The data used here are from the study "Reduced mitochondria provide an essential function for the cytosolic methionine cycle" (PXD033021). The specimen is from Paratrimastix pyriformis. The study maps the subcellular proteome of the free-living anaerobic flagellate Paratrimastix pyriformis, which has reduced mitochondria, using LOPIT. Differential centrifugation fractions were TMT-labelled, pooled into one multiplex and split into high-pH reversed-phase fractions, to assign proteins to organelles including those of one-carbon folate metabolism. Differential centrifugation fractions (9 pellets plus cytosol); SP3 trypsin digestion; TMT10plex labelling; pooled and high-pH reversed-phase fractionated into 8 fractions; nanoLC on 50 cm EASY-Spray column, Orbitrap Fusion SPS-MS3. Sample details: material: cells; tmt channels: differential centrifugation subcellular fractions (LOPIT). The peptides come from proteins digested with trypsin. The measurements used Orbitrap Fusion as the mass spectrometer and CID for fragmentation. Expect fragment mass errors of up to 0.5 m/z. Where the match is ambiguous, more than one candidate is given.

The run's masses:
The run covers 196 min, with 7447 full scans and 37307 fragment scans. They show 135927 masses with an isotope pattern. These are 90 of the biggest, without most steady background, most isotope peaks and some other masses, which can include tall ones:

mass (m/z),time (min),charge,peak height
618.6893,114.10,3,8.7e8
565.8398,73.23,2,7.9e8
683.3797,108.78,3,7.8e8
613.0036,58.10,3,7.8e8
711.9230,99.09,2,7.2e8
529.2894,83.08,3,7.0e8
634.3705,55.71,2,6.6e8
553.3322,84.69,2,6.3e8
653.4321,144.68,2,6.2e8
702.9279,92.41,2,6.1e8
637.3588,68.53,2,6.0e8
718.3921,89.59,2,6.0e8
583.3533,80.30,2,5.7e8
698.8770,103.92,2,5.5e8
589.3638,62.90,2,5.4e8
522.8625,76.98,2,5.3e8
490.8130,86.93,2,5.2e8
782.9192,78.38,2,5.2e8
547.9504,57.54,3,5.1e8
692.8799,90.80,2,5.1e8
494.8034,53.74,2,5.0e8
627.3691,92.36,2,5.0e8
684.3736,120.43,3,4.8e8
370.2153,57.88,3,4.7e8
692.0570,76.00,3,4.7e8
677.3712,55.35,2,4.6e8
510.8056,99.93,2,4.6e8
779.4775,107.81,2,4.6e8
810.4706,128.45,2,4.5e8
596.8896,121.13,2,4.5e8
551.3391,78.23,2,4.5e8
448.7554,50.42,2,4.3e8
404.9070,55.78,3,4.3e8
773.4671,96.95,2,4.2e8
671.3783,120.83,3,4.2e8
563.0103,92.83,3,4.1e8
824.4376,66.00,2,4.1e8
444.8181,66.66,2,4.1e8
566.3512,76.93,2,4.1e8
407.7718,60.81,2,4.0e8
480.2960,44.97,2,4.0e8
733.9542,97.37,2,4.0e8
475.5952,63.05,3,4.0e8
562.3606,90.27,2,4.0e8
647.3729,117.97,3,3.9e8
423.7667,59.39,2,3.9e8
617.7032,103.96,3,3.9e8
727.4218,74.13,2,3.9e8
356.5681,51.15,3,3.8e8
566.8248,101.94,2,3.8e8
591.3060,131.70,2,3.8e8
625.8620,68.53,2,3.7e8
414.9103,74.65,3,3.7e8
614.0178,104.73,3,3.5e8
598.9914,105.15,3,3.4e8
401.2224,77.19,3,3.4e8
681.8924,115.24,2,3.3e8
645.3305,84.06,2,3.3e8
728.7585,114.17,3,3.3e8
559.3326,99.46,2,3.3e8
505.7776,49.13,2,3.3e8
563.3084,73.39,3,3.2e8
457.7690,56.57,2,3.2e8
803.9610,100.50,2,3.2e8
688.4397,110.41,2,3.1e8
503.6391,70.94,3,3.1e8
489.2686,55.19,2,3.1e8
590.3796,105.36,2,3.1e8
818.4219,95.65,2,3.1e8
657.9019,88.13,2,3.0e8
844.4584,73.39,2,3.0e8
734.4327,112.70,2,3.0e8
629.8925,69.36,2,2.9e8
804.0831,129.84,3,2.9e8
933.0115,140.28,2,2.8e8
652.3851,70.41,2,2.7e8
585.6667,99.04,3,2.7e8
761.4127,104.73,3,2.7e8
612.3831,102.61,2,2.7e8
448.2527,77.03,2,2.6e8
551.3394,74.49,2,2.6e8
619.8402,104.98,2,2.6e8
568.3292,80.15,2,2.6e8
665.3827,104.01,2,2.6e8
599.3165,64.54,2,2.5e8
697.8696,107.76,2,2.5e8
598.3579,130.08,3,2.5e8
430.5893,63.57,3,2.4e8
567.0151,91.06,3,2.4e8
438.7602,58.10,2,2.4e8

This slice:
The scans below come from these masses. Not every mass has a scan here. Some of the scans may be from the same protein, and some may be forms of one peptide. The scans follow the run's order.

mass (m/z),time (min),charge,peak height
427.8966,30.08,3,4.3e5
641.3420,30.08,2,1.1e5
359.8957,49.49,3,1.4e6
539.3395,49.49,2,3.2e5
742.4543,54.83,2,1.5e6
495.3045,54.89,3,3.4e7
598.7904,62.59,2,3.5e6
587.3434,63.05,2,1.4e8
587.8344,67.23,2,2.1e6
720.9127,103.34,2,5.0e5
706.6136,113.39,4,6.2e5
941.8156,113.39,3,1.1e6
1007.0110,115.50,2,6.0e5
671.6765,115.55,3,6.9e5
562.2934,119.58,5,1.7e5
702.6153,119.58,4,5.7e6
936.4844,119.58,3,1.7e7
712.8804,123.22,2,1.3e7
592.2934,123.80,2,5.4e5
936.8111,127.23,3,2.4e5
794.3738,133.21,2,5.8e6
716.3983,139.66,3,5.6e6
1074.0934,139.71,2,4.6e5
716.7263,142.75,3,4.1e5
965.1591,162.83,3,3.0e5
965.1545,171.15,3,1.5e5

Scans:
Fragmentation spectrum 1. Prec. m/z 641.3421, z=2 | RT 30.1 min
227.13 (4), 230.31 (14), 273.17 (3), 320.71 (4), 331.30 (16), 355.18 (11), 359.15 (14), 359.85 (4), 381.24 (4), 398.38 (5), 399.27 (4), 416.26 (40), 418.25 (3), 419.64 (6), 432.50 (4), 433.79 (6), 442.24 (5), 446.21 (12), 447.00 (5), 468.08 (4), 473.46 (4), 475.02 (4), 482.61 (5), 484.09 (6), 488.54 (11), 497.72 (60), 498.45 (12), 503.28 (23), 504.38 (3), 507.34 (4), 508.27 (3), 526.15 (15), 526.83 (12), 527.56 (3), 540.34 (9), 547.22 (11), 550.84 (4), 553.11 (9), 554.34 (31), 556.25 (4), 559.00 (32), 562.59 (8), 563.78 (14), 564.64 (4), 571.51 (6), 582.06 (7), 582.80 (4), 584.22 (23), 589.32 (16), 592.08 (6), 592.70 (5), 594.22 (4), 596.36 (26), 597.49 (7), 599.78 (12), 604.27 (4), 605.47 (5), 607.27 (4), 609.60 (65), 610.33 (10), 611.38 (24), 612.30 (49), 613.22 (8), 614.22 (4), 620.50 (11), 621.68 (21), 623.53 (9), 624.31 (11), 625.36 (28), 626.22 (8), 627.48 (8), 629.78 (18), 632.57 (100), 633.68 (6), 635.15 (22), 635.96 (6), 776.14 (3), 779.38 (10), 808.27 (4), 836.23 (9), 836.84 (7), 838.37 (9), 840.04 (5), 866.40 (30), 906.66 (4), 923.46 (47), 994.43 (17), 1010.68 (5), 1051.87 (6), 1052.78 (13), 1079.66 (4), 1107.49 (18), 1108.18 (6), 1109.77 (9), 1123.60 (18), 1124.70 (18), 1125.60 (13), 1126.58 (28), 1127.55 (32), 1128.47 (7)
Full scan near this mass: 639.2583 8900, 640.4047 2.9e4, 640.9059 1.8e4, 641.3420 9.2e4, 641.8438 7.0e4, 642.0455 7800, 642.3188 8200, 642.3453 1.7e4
Proposed sequence: [+229.1629]-ESGHPEQIR, 99%
Protein: Aminoacyl-histidine dipeptidase (PAPYR_4967, A0ABQ8UIW2)
Matched peaks: y(4)(2+) (273.17) | a(1) (331.30) | b(1) (359.15) | y(3) (416.26) | a(2) (418.25) | b(2) (446.21) | b(7)(2+) (497.72) | b(3) (503.28) | b(3)+i (504.38) | b(8)(2+) (554.34) | y(5)-18 (624.31) | y(5)-17 (625.36) | y(5)-17+i (626.22) | precursor-18(2+) (632.57) | y(6) (779.38) | a(6) (838.37) | b(6) (866.40) | y(8) (923.46) | b(7) (994.43) | b(8) (1107.49)

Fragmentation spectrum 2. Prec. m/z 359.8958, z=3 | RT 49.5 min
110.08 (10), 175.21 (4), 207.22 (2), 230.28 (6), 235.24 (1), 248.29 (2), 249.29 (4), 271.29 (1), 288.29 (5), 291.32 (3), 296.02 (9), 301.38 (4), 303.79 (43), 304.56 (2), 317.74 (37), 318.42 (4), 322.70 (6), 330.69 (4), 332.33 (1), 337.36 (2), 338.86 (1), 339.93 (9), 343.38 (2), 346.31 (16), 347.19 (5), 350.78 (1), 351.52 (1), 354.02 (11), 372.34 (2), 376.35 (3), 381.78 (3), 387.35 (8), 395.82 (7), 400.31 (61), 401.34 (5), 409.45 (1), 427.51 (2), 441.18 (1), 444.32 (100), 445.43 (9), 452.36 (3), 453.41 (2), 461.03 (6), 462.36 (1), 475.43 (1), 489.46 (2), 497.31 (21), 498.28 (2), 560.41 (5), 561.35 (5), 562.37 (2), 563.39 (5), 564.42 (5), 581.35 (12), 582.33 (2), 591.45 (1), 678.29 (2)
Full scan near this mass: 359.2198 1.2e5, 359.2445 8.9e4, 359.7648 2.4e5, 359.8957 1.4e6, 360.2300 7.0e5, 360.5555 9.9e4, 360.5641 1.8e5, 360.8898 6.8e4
Proposed sequence: [+229.1629]-AVPHGVLR, 99%
Protein: Aminoacyl-histidine dipeptidase (PAPYR_4967, A0ABQ8UIW2)
Matched peaks: Imm-H (110.08) | y(1) (175.21) | y(2) (288.29) | y(5)(2+) (291.32) | b(4)(2+) (317.74) | y(6)(2+) (339.93) | b(5)(2+) (346.31) | precursor-18(3+) (354.02) | y(3) (387.35) | b(6)(2+) (395.82) | b(2) (400.31) | b(2)+i (401.34) | y(4) (444.32) | y(4)+i (445.43) | b(7)(2+) (452.36) | b(3) (497.31) | b(3)+i (498.28) | y(5) (581.35) | y(5)+i (582.33)

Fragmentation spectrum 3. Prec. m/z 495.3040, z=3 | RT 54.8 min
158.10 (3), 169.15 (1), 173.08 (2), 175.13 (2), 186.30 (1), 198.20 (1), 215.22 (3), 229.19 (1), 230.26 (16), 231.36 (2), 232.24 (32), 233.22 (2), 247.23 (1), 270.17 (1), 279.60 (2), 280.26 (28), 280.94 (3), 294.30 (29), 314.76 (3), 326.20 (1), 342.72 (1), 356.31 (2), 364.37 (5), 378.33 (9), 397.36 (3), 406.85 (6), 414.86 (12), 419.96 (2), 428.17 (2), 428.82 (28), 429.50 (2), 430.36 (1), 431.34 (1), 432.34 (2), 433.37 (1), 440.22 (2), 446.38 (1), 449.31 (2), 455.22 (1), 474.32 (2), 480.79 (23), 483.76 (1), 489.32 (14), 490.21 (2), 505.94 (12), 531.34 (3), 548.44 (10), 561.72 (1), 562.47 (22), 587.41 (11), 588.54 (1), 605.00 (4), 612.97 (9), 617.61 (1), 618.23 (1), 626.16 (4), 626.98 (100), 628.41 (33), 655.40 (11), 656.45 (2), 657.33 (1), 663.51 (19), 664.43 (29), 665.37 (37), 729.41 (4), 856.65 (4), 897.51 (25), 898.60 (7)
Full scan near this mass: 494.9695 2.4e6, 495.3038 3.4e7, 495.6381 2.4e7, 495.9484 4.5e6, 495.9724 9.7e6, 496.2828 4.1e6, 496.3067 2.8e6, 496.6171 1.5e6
Proposed sequence: [+229.1629]-K[+229.1629]PATPGLEGR, 99%
Protein: Aminoacyl-histidine dipeptidase (PAPYR_4967, A0ABQ8UIW2)
Matched peaks: y(1)-17 (158.10) | y(1) (175.13) | y(2)-17 (215.22) | y(2) (232.24) | b(1)(2+) (294.30) | y(6)(2+) (314.76) | b(3)(2+) (378.33) | b(4)(2+) (428.82) | precursor-18(3+) (489.32) | b(6)(2+) (505.94) | y(5) (531.34) | b(7)(2+) (562.47) | b(1) (587.41) | b(1)+i (588.54) | b(8)(2+) (626.98) | y(6) (628.41) | b(9)(2+) (655.40) | y(7) (729.41) | b(4) (856.65) | y(9) (897.51) | y(9)+i (898.60)

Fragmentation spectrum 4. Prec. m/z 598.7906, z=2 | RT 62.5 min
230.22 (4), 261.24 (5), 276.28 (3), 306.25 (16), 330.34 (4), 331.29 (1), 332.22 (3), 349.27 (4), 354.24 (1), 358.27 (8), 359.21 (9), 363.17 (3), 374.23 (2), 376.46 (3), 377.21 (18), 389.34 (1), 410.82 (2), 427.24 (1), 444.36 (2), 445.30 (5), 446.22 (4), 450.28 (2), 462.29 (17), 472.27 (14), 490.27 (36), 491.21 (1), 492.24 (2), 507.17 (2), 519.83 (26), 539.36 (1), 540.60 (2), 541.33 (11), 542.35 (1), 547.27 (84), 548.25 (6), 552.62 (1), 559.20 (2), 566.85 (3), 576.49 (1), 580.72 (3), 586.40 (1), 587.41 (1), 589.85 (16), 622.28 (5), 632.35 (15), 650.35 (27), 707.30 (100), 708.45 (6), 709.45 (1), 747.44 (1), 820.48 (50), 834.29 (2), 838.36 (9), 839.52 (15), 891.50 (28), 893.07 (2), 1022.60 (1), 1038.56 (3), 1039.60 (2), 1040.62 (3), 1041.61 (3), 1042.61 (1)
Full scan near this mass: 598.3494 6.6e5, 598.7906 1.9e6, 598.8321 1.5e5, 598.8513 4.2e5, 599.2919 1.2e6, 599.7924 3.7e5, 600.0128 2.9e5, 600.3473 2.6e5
Proposed sequence: TGFALC[+57.0215]PSSTR, 99%
Protein: Aminoacyl-histidine dipeptidase (PAPYR_4967, A0ABQ8UIW2)
Matched peaks: y(2) (276.28) | b(3) (306.25) | a(4) (349.27) | b(4)-18 (359.21) | y(3) (363.17) | b(4) (377.21) | y(7)(2+) (410.82) | y(4) (450.28) | a(5) (462.29) | b(5)-18 (472.27) | b(5) (490.27) | b(5)+i (491.21) | y(9)(2+) (519.83) | y(5) (547.27) | precursor-18(2+) (589.85) | a(6) (622.28) | b(6)-18 (632.35) | b(6) (650.35) | y(6) (707.30) | y(6)+i (708.45) | y(7) (820.48) | y(8) (891.50) | y(9) (1038.56) | y(9)+i (1039.60)

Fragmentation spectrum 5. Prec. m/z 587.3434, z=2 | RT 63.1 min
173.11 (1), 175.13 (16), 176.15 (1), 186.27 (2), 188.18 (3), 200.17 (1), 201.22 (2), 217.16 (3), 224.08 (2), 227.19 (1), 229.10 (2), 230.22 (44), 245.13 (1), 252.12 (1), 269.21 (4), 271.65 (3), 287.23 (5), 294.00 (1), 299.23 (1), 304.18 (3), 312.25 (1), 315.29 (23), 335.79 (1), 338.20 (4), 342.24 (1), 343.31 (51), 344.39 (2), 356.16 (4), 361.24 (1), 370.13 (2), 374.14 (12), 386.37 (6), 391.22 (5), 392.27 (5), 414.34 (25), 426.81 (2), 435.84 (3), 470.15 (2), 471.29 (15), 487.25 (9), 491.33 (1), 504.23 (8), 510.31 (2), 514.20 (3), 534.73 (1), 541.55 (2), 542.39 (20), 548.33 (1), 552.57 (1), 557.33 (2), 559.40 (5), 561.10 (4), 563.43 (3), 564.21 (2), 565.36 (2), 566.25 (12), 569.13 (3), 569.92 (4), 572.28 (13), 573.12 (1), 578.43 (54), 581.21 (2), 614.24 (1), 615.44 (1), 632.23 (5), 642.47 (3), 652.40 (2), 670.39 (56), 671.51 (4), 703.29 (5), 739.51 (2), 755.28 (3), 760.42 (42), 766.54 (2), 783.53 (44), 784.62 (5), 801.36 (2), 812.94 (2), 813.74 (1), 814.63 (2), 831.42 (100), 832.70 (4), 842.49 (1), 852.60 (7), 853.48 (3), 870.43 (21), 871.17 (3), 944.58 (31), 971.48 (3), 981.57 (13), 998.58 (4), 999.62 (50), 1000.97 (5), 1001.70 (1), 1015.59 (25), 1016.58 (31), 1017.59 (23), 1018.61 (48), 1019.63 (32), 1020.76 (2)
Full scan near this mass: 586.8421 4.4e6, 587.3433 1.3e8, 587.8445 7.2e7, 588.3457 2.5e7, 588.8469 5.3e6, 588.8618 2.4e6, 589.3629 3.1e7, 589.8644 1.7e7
Proposed sequence: [+229.1629]-LAGAQLSER, 99%
Protein: Aminoacyl-histidine dipeptidase (PAPYR_4967, A0ABQ8UIW2)
Matched peaks: y(1) (175.13) | y(2)-17 (287.23) | y(2) (304.18) | a(1) (315.29) | b(1) (343.31) | y(3)-17 (374.14) | a(2) (386.37) | y(3) (391.22) | b(2) (414.34) | b(3) (471.29) | y(4)-17 (487.25) | y(4) (504.23) | b(4) (542.39) | precursor-18(2+) (578.43) | a(5) (642.47) | b(5) (670.39) | b(5)+i (671.51) | y(7) (760.42) | b(6)-17 (766.54) | b(6) (783.53) | b(6)+i (784.62) | y(8) (831.42) | b(7)-18 (852.60) | b(7) (870.43) | b(8)-18 (981.57) | b(8) (999.62)

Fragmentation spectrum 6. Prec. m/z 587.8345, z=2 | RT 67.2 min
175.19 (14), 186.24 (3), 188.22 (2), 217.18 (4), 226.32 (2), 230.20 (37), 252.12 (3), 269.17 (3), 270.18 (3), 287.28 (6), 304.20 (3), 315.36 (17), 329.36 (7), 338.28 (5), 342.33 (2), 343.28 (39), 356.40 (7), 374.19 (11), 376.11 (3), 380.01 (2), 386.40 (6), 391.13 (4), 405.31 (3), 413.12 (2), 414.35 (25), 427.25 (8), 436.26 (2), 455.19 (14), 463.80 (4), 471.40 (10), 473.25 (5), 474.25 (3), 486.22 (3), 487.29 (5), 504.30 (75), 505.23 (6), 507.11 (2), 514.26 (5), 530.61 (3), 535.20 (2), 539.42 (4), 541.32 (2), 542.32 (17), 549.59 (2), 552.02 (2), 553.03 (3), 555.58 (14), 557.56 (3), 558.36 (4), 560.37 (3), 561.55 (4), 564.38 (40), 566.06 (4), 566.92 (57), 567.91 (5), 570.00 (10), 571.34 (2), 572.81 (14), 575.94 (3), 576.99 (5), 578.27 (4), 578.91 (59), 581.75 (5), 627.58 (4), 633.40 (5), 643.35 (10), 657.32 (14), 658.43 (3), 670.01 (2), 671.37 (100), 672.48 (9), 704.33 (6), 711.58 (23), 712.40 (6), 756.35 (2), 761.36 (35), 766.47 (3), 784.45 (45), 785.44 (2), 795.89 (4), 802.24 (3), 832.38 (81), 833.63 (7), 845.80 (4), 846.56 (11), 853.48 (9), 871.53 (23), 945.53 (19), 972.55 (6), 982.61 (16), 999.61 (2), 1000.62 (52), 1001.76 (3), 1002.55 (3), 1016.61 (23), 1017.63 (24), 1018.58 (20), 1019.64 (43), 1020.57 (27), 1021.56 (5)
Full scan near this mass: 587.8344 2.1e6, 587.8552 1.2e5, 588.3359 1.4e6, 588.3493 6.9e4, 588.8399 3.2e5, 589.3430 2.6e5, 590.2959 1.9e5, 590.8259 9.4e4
Relative to scan 5, this peptide measures about 0.98 Da heavier. Recurring here: that scan's b(1), b(2), b(3), b(4), y(1), y(2), y(3) and y(4).
Proposed sequence: [+229.1629]-LAGAQ[+0.9840]LSER, 99%
Protein: Aminoacyl-histidine dipeptidase (PAPYR_4967, A0ABQ8UIW2)
Matched peaks: y(1) (175.19) | y(2) (304.20) | a(1) (315.36) | b(1) (343.28) | y(3)-17 (374.19) | a(2) (386.40) | y(3) (391.13) | b(2) (414.35) | b(3) (471.40) | y(4)-17 (487.29) | y(4) (504.30) | y(4)+i (505.23) | b(4) (542.32) | precursor-18(2+) (578.91) | y(5) (633.40) | b(5) (671.37) | b(5)+i (672.48) | y(6) (704.33) | y(7) (761.36) | b(6)-18 (766.47) | b(6) (784.45) | b(6)+i (785.44) | y(8) (832.38) | b(7)-18 (853.48) | b(7) (871.53) | b(8)-18 (982.61) | b(8) (1000.62) | b(8)+i (1001.76)

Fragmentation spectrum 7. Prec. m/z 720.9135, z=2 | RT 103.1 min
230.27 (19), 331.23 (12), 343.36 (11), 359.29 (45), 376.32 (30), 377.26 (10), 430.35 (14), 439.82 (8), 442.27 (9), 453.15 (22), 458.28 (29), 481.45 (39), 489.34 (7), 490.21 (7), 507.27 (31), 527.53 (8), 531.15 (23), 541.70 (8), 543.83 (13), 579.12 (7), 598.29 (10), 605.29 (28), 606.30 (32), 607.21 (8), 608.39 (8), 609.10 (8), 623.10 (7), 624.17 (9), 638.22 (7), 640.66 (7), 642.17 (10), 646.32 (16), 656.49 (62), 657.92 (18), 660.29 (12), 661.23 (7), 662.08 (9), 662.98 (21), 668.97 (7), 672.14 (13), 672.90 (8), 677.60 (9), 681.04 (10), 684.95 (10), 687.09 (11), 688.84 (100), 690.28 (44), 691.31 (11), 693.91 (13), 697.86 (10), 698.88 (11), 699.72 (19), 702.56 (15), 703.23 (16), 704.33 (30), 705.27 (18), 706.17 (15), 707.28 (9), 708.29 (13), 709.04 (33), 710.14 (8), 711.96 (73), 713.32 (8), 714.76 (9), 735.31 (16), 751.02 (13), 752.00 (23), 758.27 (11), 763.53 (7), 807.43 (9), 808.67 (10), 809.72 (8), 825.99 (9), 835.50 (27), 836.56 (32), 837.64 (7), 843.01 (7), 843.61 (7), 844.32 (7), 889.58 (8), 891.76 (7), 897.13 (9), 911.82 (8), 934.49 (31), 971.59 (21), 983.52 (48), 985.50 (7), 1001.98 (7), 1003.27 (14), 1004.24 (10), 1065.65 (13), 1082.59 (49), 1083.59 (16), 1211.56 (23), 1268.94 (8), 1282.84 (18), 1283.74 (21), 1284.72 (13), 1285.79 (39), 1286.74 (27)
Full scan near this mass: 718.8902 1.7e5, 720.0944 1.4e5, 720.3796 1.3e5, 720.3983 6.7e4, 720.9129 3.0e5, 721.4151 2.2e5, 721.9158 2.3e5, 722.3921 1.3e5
Proposed sequence: [+229.1629]-Q[+0.9840]VFTEVMK[+229.1629], 99%
Protein: Aminoacyl-histidine dipeptidase (PAPYR_4967, A0ABQ8UIW2)
Matched peaks: a(1) (331.23) | b(1) (359.29) | y(1) (376.32) | y(1)+i (377.26) | a(2) (430.35) | b(2) (458.28) | y(2)-18 (489.34) | y(2)-17 (490.21) | y(2) (507.27) | y(7)(2+) (541.70) | b(3) (605.29) | y(3) (606.30) | y(3)+i (607.21) | precursor-18(2+) (711.96) | y(4) (735.31) | a(5) (807.43) | b(5) (835.50) | y(5) (836.56) | y(5)+i (837.64) | b(6) (934.49) | y(6) (983.52) | b(7) or y(7)-17 (1065.65) | y(7) (1082.59) | y(7)+i (1083.59)

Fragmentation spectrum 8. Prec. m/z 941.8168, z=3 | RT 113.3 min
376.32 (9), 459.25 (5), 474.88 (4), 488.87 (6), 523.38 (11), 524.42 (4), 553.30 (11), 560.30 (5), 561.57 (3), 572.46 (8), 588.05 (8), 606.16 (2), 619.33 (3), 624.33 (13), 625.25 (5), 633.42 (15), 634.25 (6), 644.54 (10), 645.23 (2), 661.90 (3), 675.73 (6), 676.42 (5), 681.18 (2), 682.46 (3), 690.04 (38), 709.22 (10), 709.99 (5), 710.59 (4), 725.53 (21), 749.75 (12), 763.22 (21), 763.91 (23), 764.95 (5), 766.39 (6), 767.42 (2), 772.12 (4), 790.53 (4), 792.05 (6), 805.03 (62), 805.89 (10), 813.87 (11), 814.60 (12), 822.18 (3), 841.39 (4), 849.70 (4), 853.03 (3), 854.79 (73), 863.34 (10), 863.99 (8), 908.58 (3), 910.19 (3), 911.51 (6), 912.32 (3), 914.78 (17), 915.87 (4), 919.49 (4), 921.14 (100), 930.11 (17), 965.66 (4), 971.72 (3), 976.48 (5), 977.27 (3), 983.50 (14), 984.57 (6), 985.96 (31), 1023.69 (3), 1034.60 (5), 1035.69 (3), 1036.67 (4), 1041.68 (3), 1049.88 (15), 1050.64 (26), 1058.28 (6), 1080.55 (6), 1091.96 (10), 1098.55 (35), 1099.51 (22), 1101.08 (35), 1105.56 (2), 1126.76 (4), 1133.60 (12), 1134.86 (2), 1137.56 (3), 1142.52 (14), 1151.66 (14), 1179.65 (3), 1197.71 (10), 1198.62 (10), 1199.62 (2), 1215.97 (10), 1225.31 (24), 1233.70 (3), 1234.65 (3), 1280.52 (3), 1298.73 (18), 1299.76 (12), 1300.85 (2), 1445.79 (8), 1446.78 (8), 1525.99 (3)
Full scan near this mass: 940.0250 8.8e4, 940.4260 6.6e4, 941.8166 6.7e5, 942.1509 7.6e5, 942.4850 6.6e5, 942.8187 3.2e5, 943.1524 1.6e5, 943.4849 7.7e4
Proposed sequence: [+229.1629]-TIQHGPIEC[+57.0215]LFTVDEETTM[+15.9949]K[+229.1629], 99%
Protein: Aminoacyl-histidine dipeptidase (PAPYR_4967, A0ABQ8UIW2)
Matched peaks: y(1) (376.32) | y(2) (523.38) | y(2)+i (524.42) | b(8)(2+) (553.30) | b(3) (572.46) | y(3) (624.33) | y(3)+i (625.25) | b(9)(2+) (633.42) | b(10)(2+) (690.04) | b(4) (709.22) | y(4) (725.53) | b(5) (766.39) | b(5)+i (767.42) | b(12)-18(2+) (805.03) | b(12)(2+) (813.87) | y(5) or b(13)-18(2+) (854.79) | b(13)(2+) or b(6) (863.34) | b(14)(2+) (921.14) | y(6) (983.50) | y(6)+i (984.57) | b(15)(2+) (985.96) | b(16)(2+) or y(16)-17(2+) (1049.88) | y(16)(2+) (1058.28) | y(7)-18 (1080.55) | y(7) (1098.55) | y(7)+i (1099.51) | b(8) (1105.56) | y(17)(2+) (1126.76) | y(8)-18 (1179.65) | y(8) (1197.71) | y(9) (1298.73) | y(9)+i (1299.76) | y(10) (1445.79) | y(10)+i (1446.78) | b(11) (1525.99)

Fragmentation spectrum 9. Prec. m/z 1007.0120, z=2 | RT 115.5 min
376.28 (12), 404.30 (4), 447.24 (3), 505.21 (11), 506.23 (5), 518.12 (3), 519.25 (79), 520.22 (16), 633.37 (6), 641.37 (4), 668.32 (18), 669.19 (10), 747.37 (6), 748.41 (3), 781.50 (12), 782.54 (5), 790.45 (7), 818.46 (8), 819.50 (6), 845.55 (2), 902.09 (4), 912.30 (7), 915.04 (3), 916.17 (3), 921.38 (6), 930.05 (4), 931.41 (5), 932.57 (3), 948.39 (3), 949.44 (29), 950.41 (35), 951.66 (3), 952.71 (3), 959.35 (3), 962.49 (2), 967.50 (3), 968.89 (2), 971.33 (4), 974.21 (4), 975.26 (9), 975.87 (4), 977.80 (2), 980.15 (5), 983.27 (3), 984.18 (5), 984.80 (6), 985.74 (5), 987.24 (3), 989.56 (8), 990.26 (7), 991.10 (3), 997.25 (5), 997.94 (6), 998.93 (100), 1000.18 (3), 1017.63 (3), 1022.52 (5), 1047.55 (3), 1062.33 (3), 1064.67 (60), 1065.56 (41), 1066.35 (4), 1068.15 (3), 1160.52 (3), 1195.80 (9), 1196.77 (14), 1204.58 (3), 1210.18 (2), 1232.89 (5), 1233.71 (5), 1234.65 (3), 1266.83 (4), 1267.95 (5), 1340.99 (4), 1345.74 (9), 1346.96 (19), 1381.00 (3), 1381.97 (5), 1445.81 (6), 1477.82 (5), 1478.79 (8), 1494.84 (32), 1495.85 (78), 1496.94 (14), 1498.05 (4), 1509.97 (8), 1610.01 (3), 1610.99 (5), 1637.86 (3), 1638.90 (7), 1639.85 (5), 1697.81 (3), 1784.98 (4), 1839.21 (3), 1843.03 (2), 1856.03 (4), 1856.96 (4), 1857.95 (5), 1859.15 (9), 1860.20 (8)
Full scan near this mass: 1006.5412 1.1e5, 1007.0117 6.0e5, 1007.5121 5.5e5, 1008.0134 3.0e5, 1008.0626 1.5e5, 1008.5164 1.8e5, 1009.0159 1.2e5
Proposed sequence: [+229.1629]-SSN[+0.9840]NNAMPWIYEK[+229.1629], 90%; [+229.1629]-SSNN[+0.9840]NAMPWIYEK[+229.1629], 10%
Protein: Aminoacyl-histidine dipeptidase (PAPYR_4967, A0ABQ8UIW2)
Matched peaks, assuming the first: y(1) or a(2) (376.28) | b(2) (404.30) | y(2) (505.21) | b(3) (519.25) | b(3)+i (520.22) | b(4) (633.37) | y(3) (668.32) | y(3)+i (669.19) | b(5) (747.37) | b(5)+i (748.41) | y(4) (781.50) | y(4)+i (782.54) | a(6) (790.45) | b(6) (818.46) | b(7)-18 (931.41) | b(7) (949.44) | y(5) (967.50) | precursor-17(2+) (998.93) | y(6) (1064.67) | y(6)+i (1065.56) | y(7) (1195.80) | a(9) (1204.58) | y(8) (1266.83) | b(10) (1345.74) | y(10)-17 (1477.82) | y(10) (1494.84) | b(12) (1637.86)

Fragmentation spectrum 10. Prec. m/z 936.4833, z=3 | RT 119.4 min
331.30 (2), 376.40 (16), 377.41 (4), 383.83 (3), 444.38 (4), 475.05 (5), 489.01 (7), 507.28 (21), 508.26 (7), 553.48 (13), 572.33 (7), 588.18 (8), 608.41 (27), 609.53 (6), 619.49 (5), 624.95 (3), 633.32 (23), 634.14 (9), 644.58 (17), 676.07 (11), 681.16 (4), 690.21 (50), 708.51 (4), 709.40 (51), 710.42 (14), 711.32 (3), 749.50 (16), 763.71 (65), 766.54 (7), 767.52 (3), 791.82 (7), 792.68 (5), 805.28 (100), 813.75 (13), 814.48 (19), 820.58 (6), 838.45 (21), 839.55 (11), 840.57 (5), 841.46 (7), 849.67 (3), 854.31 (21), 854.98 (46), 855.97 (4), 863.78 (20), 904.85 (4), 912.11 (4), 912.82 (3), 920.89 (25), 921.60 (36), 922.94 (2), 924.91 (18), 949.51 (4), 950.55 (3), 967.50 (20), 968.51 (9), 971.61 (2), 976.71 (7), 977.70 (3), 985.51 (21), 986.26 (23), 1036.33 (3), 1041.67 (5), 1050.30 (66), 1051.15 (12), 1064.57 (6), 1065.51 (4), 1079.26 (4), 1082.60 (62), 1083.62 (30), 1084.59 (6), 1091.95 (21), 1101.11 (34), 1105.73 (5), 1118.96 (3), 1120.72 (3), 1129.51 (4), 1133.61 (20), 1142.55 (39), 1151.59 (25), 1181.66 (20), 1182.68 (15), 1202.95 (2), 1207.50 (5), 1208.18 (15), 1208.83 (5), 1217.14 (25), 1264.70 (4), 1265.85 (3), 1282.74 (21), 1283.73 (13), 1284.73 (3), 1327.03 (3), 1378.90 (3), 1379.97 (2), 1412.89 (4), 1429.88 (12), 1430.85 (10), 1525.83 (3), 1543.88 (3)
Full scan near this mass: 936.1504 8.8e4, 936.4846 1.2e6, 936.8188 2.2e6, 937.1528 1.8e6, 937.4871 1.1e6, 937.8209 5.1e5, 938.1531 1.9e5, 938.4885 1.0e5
Compared with scan 8, this peptide measures about 16.00 Da lighter. Recurring here: that scan's b(8)(2+), b(9)(2+), b(10)(2+), b(11), b(12)(2+), b(14)(2+), b(15)(2+) and y(1). Shifted by that mass: that scan's y(2) to 507.28, y(3) to 608.41, y(6) to 967.50, y(7) to 1082.60, y(8) to 1181.66.
Proposed sequence: [+229.1629]-TIQHGPIEC[+57.0215]LFTVDEETTMK[+229.1629], 99%
Protein: Aminoacyl-histidine dipeptidase (PAPYR_4967, A0ABQ8UIW2)
Matched peaks: b(1) (331.30) | y(1) (376.40) | y(1)+i (377.41) | b(5)(2+) (383.83) | b(2) (444.38) | y(2) (507.28) | y(2)+i (508.26) | b(8)(2+) (553.48) | b(3) (572.33) | y(3) (608.41) | y(3)+i (609.53) | b(9)(2+) (633.32) | b(10)(2+) (690.21) | y(4) or b(4) (709.40) | b(5)-17 (749.50) | b(11)(2+) (763.71) | b(5) (766.54) | b(5)+i (767.52) | b(12)(2+) (813.75) | y(5) (838.45) | y(5)+i (839.55) | b(13)(2+) (863.78) | b(14)(2+) (920.89) | y(6)-18 (949.51) | y(6) (967.50) | y(6)+i (968.51) | b(15)(2+) (985.51) | y(16)(2+) or b(16)(2+) (1050.30) | y(7)-18 (1064.57) | y(7) (1082.60) | y(7)+i (1083.62) | b(8) (1105.73) | b(18)-18(2+) or b(18)-17(2+) (1142.55) | y(8) (1181.66) | y(9)-18 (1264.70) | y(9)-18+i (1265.85) | y(9) (1282.74) | y(9)+i (1283.73) | b(11) (1525.83)

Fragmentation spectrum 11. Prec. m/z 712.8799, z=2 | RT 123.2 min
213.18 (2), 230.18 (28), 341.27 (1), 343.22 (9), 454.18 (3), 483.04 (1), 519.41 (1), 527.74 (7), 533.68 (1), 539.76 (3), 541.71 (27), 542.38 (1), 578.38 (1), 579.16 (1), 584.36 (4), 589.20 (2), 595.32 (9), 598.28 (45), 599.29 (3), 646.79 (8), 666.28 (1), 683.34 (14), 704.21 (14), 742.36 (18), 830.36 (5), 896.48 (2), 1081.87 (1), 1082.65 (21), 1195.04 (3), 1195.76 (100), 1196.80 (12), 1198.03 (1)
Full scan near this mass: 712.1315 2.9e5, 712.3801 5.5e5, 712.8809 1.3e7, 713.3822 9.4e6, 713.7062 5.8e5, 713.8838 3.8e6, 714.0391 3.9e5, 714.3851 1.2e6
Proposed sequence: [+229.1629]-LHDFPGWLPN, 99%
Protein: Aminoacyl-histidine dipeptidase (PAPYR_4967, A0ABQ8UIW2)
Matched peaks: y(2) (230.18) | y(3) or b(1) (343.22) | y(9)(2+) or b(7)(2+) (541.71) | b(3) (595.32) | b(8)(2+) (598.28) | b(9)(2+) (646.79) | y(6) (683.34) | precursor-18(2+) (704.21) | b(4) (742.36) | y(7) (830.36) | b(6) (896.48) | b(7) (1082.65) | b(8) (1195.76) | b(8)+i (1196.80)

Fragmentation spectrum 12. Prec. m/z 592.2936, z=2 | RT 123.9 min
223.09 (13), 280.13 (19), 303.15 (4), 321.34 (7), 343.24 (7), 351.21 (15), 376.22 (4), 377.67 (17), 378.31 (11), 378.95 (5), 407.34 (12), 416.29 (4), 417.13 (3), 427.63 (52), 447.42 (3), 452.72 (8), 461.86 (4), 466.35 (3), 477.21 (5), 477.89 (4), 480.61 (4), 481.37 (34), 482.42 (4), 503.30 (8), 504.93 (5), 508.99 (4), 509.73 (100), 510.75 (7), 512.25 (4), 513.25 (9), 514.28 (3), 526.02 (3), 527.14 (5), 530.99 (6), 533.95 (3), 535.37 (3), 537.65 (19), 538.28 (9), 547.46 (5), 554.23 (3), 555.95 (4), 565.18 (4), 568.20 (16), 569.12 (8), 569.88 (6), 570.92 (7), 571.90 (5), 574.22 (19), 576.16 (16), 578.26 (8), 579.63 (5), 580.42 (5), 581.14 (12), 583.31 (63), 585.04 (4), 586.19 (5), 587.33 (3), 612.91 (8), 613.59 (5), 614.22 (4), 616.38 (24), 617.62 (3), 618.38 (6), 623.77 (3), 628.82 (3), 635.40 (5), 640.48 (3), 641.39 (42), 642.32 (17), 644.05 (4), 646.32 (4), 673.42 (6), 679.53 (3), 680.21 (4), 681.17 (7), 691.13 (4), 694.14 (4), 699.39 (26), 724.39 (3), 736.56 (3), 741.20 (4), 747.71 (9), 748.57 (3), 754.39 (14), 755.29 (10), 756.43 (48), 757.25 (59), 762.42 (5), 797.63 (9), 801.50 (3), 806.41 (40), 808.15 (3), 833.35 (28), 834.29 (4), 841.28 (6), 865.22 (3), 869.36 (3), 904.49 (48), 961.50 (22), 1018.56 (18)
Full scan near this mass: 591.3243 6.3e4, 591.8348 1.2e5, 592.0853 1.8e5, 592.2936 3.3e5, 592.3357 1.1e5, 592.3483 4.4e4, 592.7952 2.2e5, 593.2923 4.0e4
Proposed sequence: [+229.1629]-IC[+57.0215]IGC[+57.0215]AGGF, 99%
Protein: Aminoacyl-histidine dipeptidase (PAPYR_4967, A0ABQ8UIW2)
Matched peaks: y(2) (223.09) | y(3) (280.13) | b(1) (343.24) | y(4) (351.21) | b(2) (503.30) | y(6) (568.20) | y(6)+i (569.12) | precursor-18(2+) (583.31) | b(3) (616.38) | b(4) (673.42) | b(5) (833.35) | b(5)+i (834.29) | y(8) (841.28) | b(6) (904.49) | b(7) (961.50) | b(8) (1018.56)

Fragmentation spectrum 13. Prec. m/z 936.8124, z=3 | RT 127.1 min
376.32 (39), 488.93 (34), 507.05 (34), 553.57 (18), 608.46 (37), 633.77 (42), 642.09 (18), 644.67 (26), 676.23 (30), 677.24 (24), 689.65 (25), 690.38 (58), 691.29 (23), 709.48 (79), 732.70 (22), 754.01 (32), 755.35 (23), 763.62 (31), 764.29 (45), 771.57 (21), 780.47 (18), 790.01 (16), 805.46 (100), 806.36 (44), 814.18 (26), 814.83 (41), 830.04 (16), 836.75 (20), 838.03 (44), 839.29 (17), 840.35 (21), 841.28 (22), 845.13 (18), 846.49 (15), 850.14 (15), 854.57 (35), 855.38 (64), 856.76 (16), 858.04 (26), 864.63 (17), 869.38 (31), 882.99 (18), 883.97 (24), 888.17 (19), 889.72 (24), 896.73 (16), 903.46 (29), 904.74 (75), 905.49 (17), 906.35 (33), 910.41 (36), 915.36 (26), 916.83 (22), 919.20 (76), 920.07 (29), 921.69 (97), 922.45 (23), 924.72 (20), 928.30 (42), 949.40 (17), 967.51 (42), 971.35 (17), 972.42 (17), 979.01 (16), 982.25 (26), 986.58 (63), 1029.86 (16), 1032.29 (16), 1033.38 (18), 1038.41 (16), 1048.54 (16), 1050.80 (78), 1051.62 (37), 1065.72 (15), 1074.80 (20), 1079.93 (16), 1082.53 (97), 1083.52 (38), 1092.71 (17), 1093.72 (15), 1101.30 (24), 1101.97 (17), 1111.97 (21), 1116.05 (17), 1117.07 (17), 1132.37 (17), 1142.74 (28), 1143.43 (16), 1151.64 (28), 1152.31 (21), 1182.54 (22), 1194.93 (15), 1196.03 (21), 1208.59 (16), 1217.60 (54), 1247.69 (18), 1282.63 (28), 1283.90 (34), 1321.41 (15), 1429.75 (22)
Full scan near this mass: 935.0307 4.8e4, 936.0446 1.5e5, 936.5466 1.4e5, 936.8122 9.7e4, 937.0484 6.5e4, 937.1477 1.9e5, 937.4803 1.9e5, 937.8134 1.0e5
Compared with scan 10, the neutral mass is about 0.99 Da heavier. Recurring here: scan 10's b(9)(2+), b(10)(2+), y(1), y(3), y(6), y(7) and y(9).
Proposed sequence: [+229.1629]-TIQ[+0.9840]HGPIEC[+57.0215]LFTVDEETTMK[+229.1629], 90%
Protein: Aminoacyl-histidine dipeptidase (PAPYR_4967, A0ABQ8UIW2)
Matched peaks: y(1) (376.32) | y(3) (608.46) | b(9)(2+) (633.77) | y(9)(2+) (642.09) | b(10)(2+) (690.38) | y(4) (709.48) | b(11)(2+) (764.29) | b(12)(2+) (814.83) | b(6)-18 (846.49) | b(14)(2+) (921.69) | y(6) (967.51) | b(16)(2+) (1050.80) | y(7) (1082.53) | y(7)+i (1083.52) | b(17)(2+) (1101.30) | b(18)-18(2+) (1142.74) | b(18)(2+) (1151.64) | y(9) (1282.63) | y(10) (1429.75)

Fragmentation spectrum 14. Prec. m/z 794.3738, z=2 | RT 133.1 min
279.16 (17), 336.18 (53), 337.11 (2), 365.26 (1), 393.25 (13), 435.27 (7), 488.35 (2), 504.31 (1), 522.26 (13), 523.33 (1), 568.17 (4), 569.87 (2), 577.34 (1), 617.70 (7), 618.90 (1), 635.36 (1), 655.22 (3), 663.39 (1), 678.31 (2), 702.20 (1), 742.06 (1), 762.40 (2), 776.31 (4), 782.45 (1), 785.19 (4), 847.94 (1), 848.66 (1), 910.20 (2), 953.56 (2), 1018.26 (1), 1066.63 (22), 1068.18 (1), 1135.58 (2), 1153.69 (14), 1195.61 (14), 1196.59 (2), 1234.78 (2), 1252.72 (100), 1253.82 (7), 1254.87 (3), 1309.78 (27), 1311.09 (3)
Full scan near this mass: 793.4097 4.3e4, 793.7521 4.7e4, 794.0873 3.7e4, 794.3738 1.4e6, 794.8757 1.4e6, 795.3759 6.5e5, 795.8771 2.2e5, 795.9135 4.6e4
Proposed sequence: [+229.1629]-YPGMDC[+57.0215]ISVGPY, 99%
Protein: Aminoacyl-histidine dipeptidase (PAPYR_4967, A0ABQ8UIW2)
Matched peaks: y(2) (279.16) | y(3) (336.18) | b(1) (393.25) | y(4) (435.27) | y(5) (522.26) | y(5)+i (523.33) | b(5)-17 (776.31) | b(6) (953.56) | b(7) (1066.63) | b(8)-18 (1135.58) | b(8) (1153.69) | y(11) (1195.61) | y(11)+i (1196.59) | b(9)-18 (1234.78) | b(9) (1252.72) | b(9)+i (1253.82) | b(10) (1309.78)

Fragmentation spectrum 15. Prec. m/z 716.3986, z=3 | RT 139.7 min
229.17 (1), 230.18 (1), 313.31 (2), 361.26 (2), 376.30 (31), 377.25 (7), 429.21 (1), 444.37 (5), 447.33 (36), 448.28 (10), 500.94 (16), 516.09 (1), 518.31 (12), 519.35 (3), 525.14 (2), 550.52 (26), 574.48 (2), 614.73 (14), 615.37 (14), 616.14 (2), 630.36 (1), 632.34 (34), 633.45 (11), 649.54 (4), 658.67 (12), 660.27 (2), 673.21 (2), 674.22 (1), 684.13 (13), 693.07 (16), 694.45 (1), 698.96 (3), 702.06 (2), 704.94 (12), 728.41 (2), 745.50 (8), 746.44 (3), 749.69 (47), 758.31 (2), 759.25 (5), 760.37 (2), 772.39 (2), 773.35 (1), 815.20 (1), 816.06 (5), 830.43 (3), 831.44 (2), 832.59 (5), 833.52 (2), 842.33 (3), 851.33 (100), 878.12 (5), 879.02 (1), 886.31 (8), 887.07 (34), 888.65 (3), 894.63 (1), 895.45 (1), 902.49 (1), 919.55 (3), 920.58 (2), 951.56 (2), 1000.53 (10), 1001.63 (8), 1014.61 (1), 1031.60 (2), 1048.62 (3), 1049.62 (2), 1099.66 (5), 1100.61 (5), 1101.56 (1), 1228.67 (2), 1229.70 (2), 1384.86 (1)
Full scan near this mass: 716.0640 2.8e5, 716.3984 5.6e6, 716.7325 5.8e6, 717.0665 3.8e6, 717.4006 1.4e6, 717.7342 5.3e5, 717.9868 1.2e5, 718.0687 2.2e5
Proposed sequence: [+229.1629]-MSPDVAGLVESSINAAK[+229.1629], 99%
Protein: Aminoacyl-histidine dipeptidase (PAPYR_4967, A0ABQ8UIW2)
Matched peaks: y(1) (376.30) | y(1)+i (377.25) | y(2) (447.33) | b(8)(2+) (500.94) | y(3) (518.31) | y(3)+i (519.35) | b(9)(2+) (550.52) | b(10)(2+) (614.73) | y(4) (632.34) | y(4)+i (633.45) | b(11)-18(2+) (649.54) | b(11)(2+) (658.67) | b(12)-18(2+) (693.07) | y(5) (745.50) | y(5)+i (746.44) | b(13)-18(2+) (749.69) | b(13)(2+) (758.31) | b(6) (830.43) | b(6)+i (831.44) | y(6) (832.59) | y(6)+i (833.52) | b(15)(2+) (851.33) | y(7) (919.55) | y(7)+i (920.58) | b(8) (1000.53) | y(8) (1048.62) | y(8)+i (1049.62) | b(9) (1099.66) | b(10) (1228.67)

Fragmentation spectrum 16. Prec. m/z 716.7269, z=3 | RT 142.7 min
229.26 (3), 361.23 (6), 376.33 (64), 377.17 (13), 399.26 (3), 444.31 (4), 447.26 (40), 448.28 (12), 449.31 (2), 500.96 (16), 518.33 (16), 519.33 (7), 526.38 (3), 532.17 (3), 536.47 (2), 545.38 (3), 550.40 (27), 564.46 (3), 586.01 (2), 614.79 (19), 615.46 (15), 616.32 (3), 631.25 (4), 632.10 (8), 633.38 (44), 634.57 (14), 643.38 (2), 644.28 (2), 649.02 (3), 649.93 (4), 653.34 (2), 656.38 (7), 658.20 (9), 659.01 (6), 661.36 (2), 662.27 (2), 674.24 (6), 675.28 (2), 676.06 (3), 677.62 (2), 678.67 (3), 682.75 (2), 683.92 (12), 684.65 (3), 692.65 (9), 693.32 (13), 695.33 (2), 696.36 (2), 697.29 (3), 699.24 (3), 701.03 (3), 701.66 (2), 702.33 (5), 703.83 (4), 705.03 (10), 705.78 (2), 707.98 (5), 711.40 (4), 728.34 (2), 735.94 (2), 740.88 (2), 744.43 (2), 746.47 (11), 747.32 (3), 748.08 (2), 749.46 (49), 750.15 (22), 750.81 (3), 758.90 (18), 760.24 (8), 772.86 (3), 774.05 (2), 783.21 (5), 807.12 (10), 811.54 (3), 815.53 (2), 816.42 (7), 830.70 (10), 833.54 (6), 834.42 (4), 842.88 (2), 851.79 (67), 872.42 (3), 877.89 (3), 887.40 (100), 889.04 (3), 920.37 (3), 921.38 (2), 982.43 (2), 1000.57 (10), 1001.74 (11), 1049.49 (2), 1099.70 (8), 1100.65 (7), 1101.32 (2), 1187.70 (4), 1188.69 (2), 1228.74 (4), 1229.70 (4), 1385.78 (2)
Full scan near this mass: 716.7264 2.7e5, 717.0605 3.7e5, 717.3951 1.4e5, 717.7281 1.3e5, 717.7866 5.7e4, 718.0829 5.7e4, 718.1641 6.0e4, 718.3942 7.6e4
Relative to scan 15, the neutral mass is about 0.98 Da heavier. Shared peaks include scan 15's b(9)(2+), b(10), b(10)(2+), b(11)(2+), b(15)(2+), y(1), y(2) and y(3).
Proposed sequence: [+229.1629]-MSPDVAGLVESSIN[+0.9840]AAK[+229.1629], 95%
Protein: Aminoacyl-histidine dipeptidase (PAPYR_4967, A0ABQ8UIW2)
Matched peaks: b(1) (361.23) | y(1) (376.33) | y(1)+i (377.17) | y(2) (447.26) | b(8)(2+) (500.96) | y(3) (518.33) | y(3)+i (519.33) | b(3) (545.38) | b(9)(2+) (550.40) | b(10)(2+) (614.79) | y(4) (633.38) | y(4)+i (634.57) | b(11)(2+) (658.20) | b(12)-18(2+) or b(12)-17(2+) (693.32) | y(5) (746.47) | y(5)+i (747.32) | b(13)-18(2+) (749.46) | b(14)-18(2+) (807.12) | y(6)-18 (815.53) | y(6) (833.54) | y(6)+i (834.42) | b(15)(2+) (851.79) | b(7) or b(16)(2+) (887.40) | b(8) (1000.57) | y(8) (1049.49) | b(9) (1099.70) | b(9)+i (1100.65) | b(10) (1228.74) | b(10)+i (1229.70)

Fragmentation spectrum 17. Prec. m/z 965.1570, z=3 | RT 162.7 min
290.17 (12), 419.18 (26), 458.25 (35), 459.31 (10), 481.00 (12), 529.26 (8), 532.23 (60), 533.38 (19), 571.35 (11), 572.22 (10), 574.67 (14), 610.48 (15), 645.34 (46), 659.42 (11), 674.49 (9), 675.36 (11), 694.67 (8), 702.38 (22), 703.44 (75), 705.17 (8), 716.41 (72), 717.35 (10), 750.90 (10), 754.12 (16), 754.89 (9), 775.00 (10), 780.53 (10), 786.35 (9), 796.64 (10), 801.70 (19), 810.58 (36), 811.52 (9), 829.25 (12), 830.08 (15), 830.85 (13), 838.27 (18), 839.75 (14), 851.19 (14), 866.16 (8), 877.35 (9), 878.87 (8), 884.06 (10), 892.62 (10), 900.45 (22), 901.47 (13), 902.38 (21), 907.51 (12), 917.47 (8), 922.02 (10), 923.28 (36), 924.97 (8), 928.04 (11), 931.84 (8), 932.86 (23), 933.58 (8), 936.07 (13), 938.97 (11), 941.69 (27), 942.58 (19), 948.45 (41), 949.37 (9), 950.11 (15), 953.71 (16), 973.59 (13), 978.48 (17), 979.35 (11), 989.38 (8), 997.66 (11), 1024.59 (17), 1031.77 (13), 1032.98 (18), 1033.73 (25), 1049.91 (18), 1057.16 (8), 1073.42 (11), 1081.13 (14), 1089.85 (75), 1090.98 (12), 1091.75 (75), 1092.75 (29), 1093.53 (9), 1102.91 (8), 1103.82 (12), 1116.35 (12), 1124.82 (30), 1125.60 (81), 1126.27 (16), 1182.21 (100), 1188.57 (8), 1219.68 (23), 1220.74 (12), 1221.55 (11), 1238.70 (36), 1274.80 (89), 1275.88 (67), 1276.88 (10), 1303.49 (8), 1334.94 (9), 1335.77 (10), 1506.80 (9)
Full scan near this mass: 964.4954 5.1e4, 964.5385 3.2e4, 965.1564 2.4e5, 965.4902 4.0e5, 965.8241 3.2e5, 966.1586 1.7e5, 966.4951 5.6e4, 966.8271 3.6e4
Proposed sequence: [+229.1629]-LM[+15.9949]ATNTTLGADN[+0.9840]GIGDAMALAILEDR, 90%
Protein: Aminoacyl-histidine dipeptidase (PAPYR_4967, A0ABQ8UIW2)
Matched peaks: y(2) (290.17) | y(3) (419.18) | y(4) (532.23) | y(5) (645.34) | y(13)(2+) (694.67) | y(6) (716.41) | y(6)+i (717.35) | b(13)(2+) (754.12) | y(15)(2+) (780.53) | b(14)(2+) (810.58) | y(8) (900.45) | y(8)+i (901.47) | b(17)-18(2+) (923.28) | b(7) (978.48) | b(7)+i (979.35) | b(18)(2+) (997.66) | b(19)(2+) (1032.98) | b(20)(2+) (1089.85) | b(8) (1091.75) | b(8)+i (1092.75) | b(10) (1219.68) | b(10)+i (1220.74) | y(12) (1274.80) | y(12)+i (1275.88) | b(13) (1506.80)

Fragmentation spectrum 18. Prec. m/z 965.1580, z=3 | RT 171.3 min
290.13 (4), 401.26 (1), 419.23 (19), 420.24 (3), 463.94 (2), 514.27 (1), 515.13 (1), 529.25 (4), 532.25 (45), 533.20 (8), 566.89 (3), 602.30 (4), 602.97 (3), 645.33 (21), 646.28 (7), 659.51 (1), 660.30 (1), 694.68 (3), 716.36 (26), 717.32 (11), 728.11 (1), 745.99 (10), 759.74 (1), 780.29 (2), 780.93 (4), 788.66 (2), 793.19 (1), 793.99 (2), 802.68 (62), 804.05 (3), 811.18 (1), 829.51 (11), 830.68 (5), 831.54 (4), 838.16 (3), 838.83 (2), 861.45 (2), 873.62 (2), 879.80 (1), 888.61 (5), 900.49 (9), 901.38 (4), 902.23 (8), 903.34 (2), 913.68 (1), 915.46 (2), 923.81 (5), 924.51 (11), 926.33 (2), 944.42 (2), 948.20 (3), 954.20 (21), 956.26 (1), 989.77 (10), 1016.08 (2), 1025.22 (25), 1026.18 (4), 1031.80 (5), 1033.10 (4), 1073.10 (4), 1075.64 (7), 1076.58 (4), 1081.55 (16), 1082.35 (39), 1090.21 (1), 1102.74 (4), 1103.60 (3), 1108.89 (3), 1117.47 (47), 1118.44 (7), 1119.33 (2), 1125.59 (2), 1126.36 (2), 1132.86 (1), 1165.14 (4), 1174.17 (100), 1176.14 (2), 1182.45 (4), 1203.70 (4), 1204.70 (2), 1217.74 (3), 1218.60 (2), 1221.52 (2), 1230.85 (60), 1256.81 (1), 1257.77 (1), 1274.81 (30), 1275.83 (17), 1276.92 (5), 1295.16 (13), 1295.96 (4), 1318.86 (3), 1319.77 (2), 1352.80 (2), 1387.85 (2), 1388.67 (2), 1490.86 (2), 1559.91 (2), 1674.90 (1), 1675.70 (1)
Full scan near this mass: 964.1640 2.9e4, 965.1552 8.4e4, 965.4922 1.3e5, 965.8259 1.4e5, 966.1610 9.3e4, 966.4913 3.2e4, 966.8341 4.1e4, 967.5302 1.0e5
Same precursor as scan 17, but 9 min later. A modification may sit on another residue here, which would move the fragments between the two sites. Recurring here: scan 17's b(19)(2+), y(2), y(3), y(4), y(5), y(6) and y(8).
Proposed sequence: [+229.1629]-LMATNTTLGADN[+0.9840]GIGDAM[+15.9949]ALAILEDR, 90%
Protein: Aminoacyl-histidine dipeptidase (PAPYR_4967, A0ABQ8UIW2)
Matched peaks: y(2) (290.13) | y(3) (419.23) | y(3)+i (420.24) | y(4) (532.25) | y(4)+i (533.20) | y(5) (645.33) | y(6) (716.36) | y(6)+i (717.32) | b(13)(2+) (745.99) | b(14)(2+) (802.68) | y(7) (829.51) | y(7)+i (830.68) | b(16)(2+) (888.61) | y(8) (900.49) | y(8)+i (901.38) | b(19)(2+) (1033.10) | b(8) (1075.64) | b(8)+i (1076.58) | b(10) (1203.70) | b(10)+i (1204.70)

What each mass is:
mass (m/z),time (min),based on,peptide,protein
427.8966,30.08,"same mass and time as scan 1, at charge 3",[+229.1629]-ESGHPEQIR,Aminoacyl-histidine dipeptidase (A0ABQ8UIW2)
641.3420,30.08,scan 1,[+229.1629]-ESGHPEQIR,Aminoacyl-histidine dipeptidase (A0ABQ8UIW2)
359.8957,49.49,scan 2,[+229.1629]-AVPHGVLR,Aminoacyl-histidine dipeptidase (A0ABQ8UIW2)
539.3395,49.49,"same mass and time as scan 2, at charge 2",[+229.1629]-AVPHGVLR,Aminoacyl-histidine dipeptidase (A0ABQ8UIW2)
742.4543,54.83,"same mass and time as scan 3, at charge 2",[+229.1629]-K[+229.1629]PATPGLEGR,Aminoacyl-histidine dipeptidase (A0ABQ8UIW2)
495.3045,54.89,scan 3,[+229.1629]-K[+229.1629]PATPGLEGR,Aminoacyl-histidine dipeptidase (A0ABQ8UIW2)
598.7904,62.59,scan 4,TGFALC[+57.0215]PSSTR,Aminoacyl-histidine dipeptidase (A0ABQ8UIW2)
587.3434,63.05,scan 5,[+229.1629]-LAGAQLSER,Aminoacyl-histidine dipeptidase (A0ABQ8UIW2)
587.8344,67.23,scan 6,[+229.1629]-LAGAQ[+0.9840]LSER,Aminoacyl-histidine dipeptidase (A0ABQ8UIW2)
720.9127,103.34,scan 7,[+229.1629]-Q[+0.9840]VFTEVMK[+229.1629],Aminoacyl-histidine dipeptidase (A0ABQ8UIW2)
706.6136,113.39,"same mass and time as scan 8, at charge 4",[+229.1629]-TIQHGPIEC[+57.0215]LFTVDEETTM[+15.9949]K[+229.1629],Aminoacyl-histidine dipeptidase (A0ABQ8UIW2)
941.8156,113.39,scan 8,[+229.1629]-TIQHGPIEC[+57.0215]LFTVDEETTM[+15.9949]K[+229.1629],Aminoacyl-histidine dipeptidase (A0ABQ8UIW2)
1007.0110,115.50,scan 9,[+229.1629]-SSN[+0.9840]NNAMPWIYEK[+229.1629] (site uncertain),Aminoacyl-histidine dipeptidase (A0ABQ8UIW2)
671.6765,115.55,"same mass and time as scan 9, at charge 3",[+229.1629]-SSN[+0.9840]NNAMPWIYEK[+229.1629] (site uncertain),Aminoacyl-histidine dipeptidase (A0ABQ8UIW2)
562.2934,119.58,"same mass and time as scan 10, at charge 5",[+229.1629]-TIQHGPIEC[+57.0215]LFTVDEETTMK[+229.1629],Aminoacyl-histidine dipeptidase (A0ABQ8UIW2)
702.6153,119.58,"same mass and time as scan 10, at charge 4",[+229.1629]-TIQHGPIEC[+57.0215]LFTVDEETTMK[+229.1629],Aminoacyl-histidine dipeptidase (A0ABQ8UIW2)
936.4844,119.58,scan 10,[+229.1629]-TIQHGPIEC[+57.0215]LFTVDEETTMK[+229.1629],Aminoacyl-histidine dipeptidase (A0ABQ8UIW2)
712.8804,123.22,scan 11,[+229.1629]-LHDFPGWLPN,Aminoacyl-histidine dipeptidase (A0ABQ8UIW2)
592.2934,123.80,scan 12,[+229.1629]-IC[+57.0215]IGC[+57.0215]AGGF,Aminoacyl-histidine dipeptidase (A0ABQ8UIW2)
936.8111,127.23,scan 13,[+229.1629]-TIQ[+0.9840]HGPIEC[+57.0215]LFTVDEETTMK[+229.1629],Aminoacyl-histidine dipeptidase (A0ABQ8UIW2)
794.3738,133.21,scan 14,[+229.1629]-YPGMDC[+57.0215]ISVGPY,Aminoacyl-histidine dipeptidase (A0ABQ8UIW2)
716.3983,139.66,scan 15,[+229.1629]-MSPDVAGLVESSINAAK[+229.1629],Aminoacyl-histidine dipeptidase (A0ABQ8UIW2)
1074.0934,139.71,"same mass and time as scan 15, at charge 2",[+229.1629]-MSPDVAGLVESSINAAK[+229.1629],Aminoacyl-histidine dipeptidase (A0ABQ8UIW2)
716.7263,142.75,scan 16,[+229.1629]-MSPDVAGLVESSIN[+0.9840]AAK[+229.1629],Aminoacyl-histidine dipeptidase (A0ABQ8UIW2)
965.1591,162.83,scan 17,[+229.1629]-LM[+15.9949]ATNTTLGADN[+0.9840]GIGDAMALAILEDR,Aminoacyl-histidine dipeptidase (A0ABQ8UIW2)
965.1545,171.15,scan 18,[+229.1629]-LMATNTTLGADN[+0.9840]GIGDAM[+15.9949]ALAILEDR,Aminoacyl-histidine dipeptidase (A0ABQ8UIW2)

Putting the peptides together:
- Scans 1, 2, 3, 4, 5, 6, 7, 8, 9, 10, 11, 12, 13, 14, 15, 16, 17 and 18: 13 peptides of Aminoacyl-histidine dipeptidase (PAPYR_4967, A0ABQ8UIW2). These scans cover residues 31-39, 65-74, 113-158, 184-192, 317-327, 335-359, 379-391, 398-416, 427-434 and 455-466 of its 497 residues.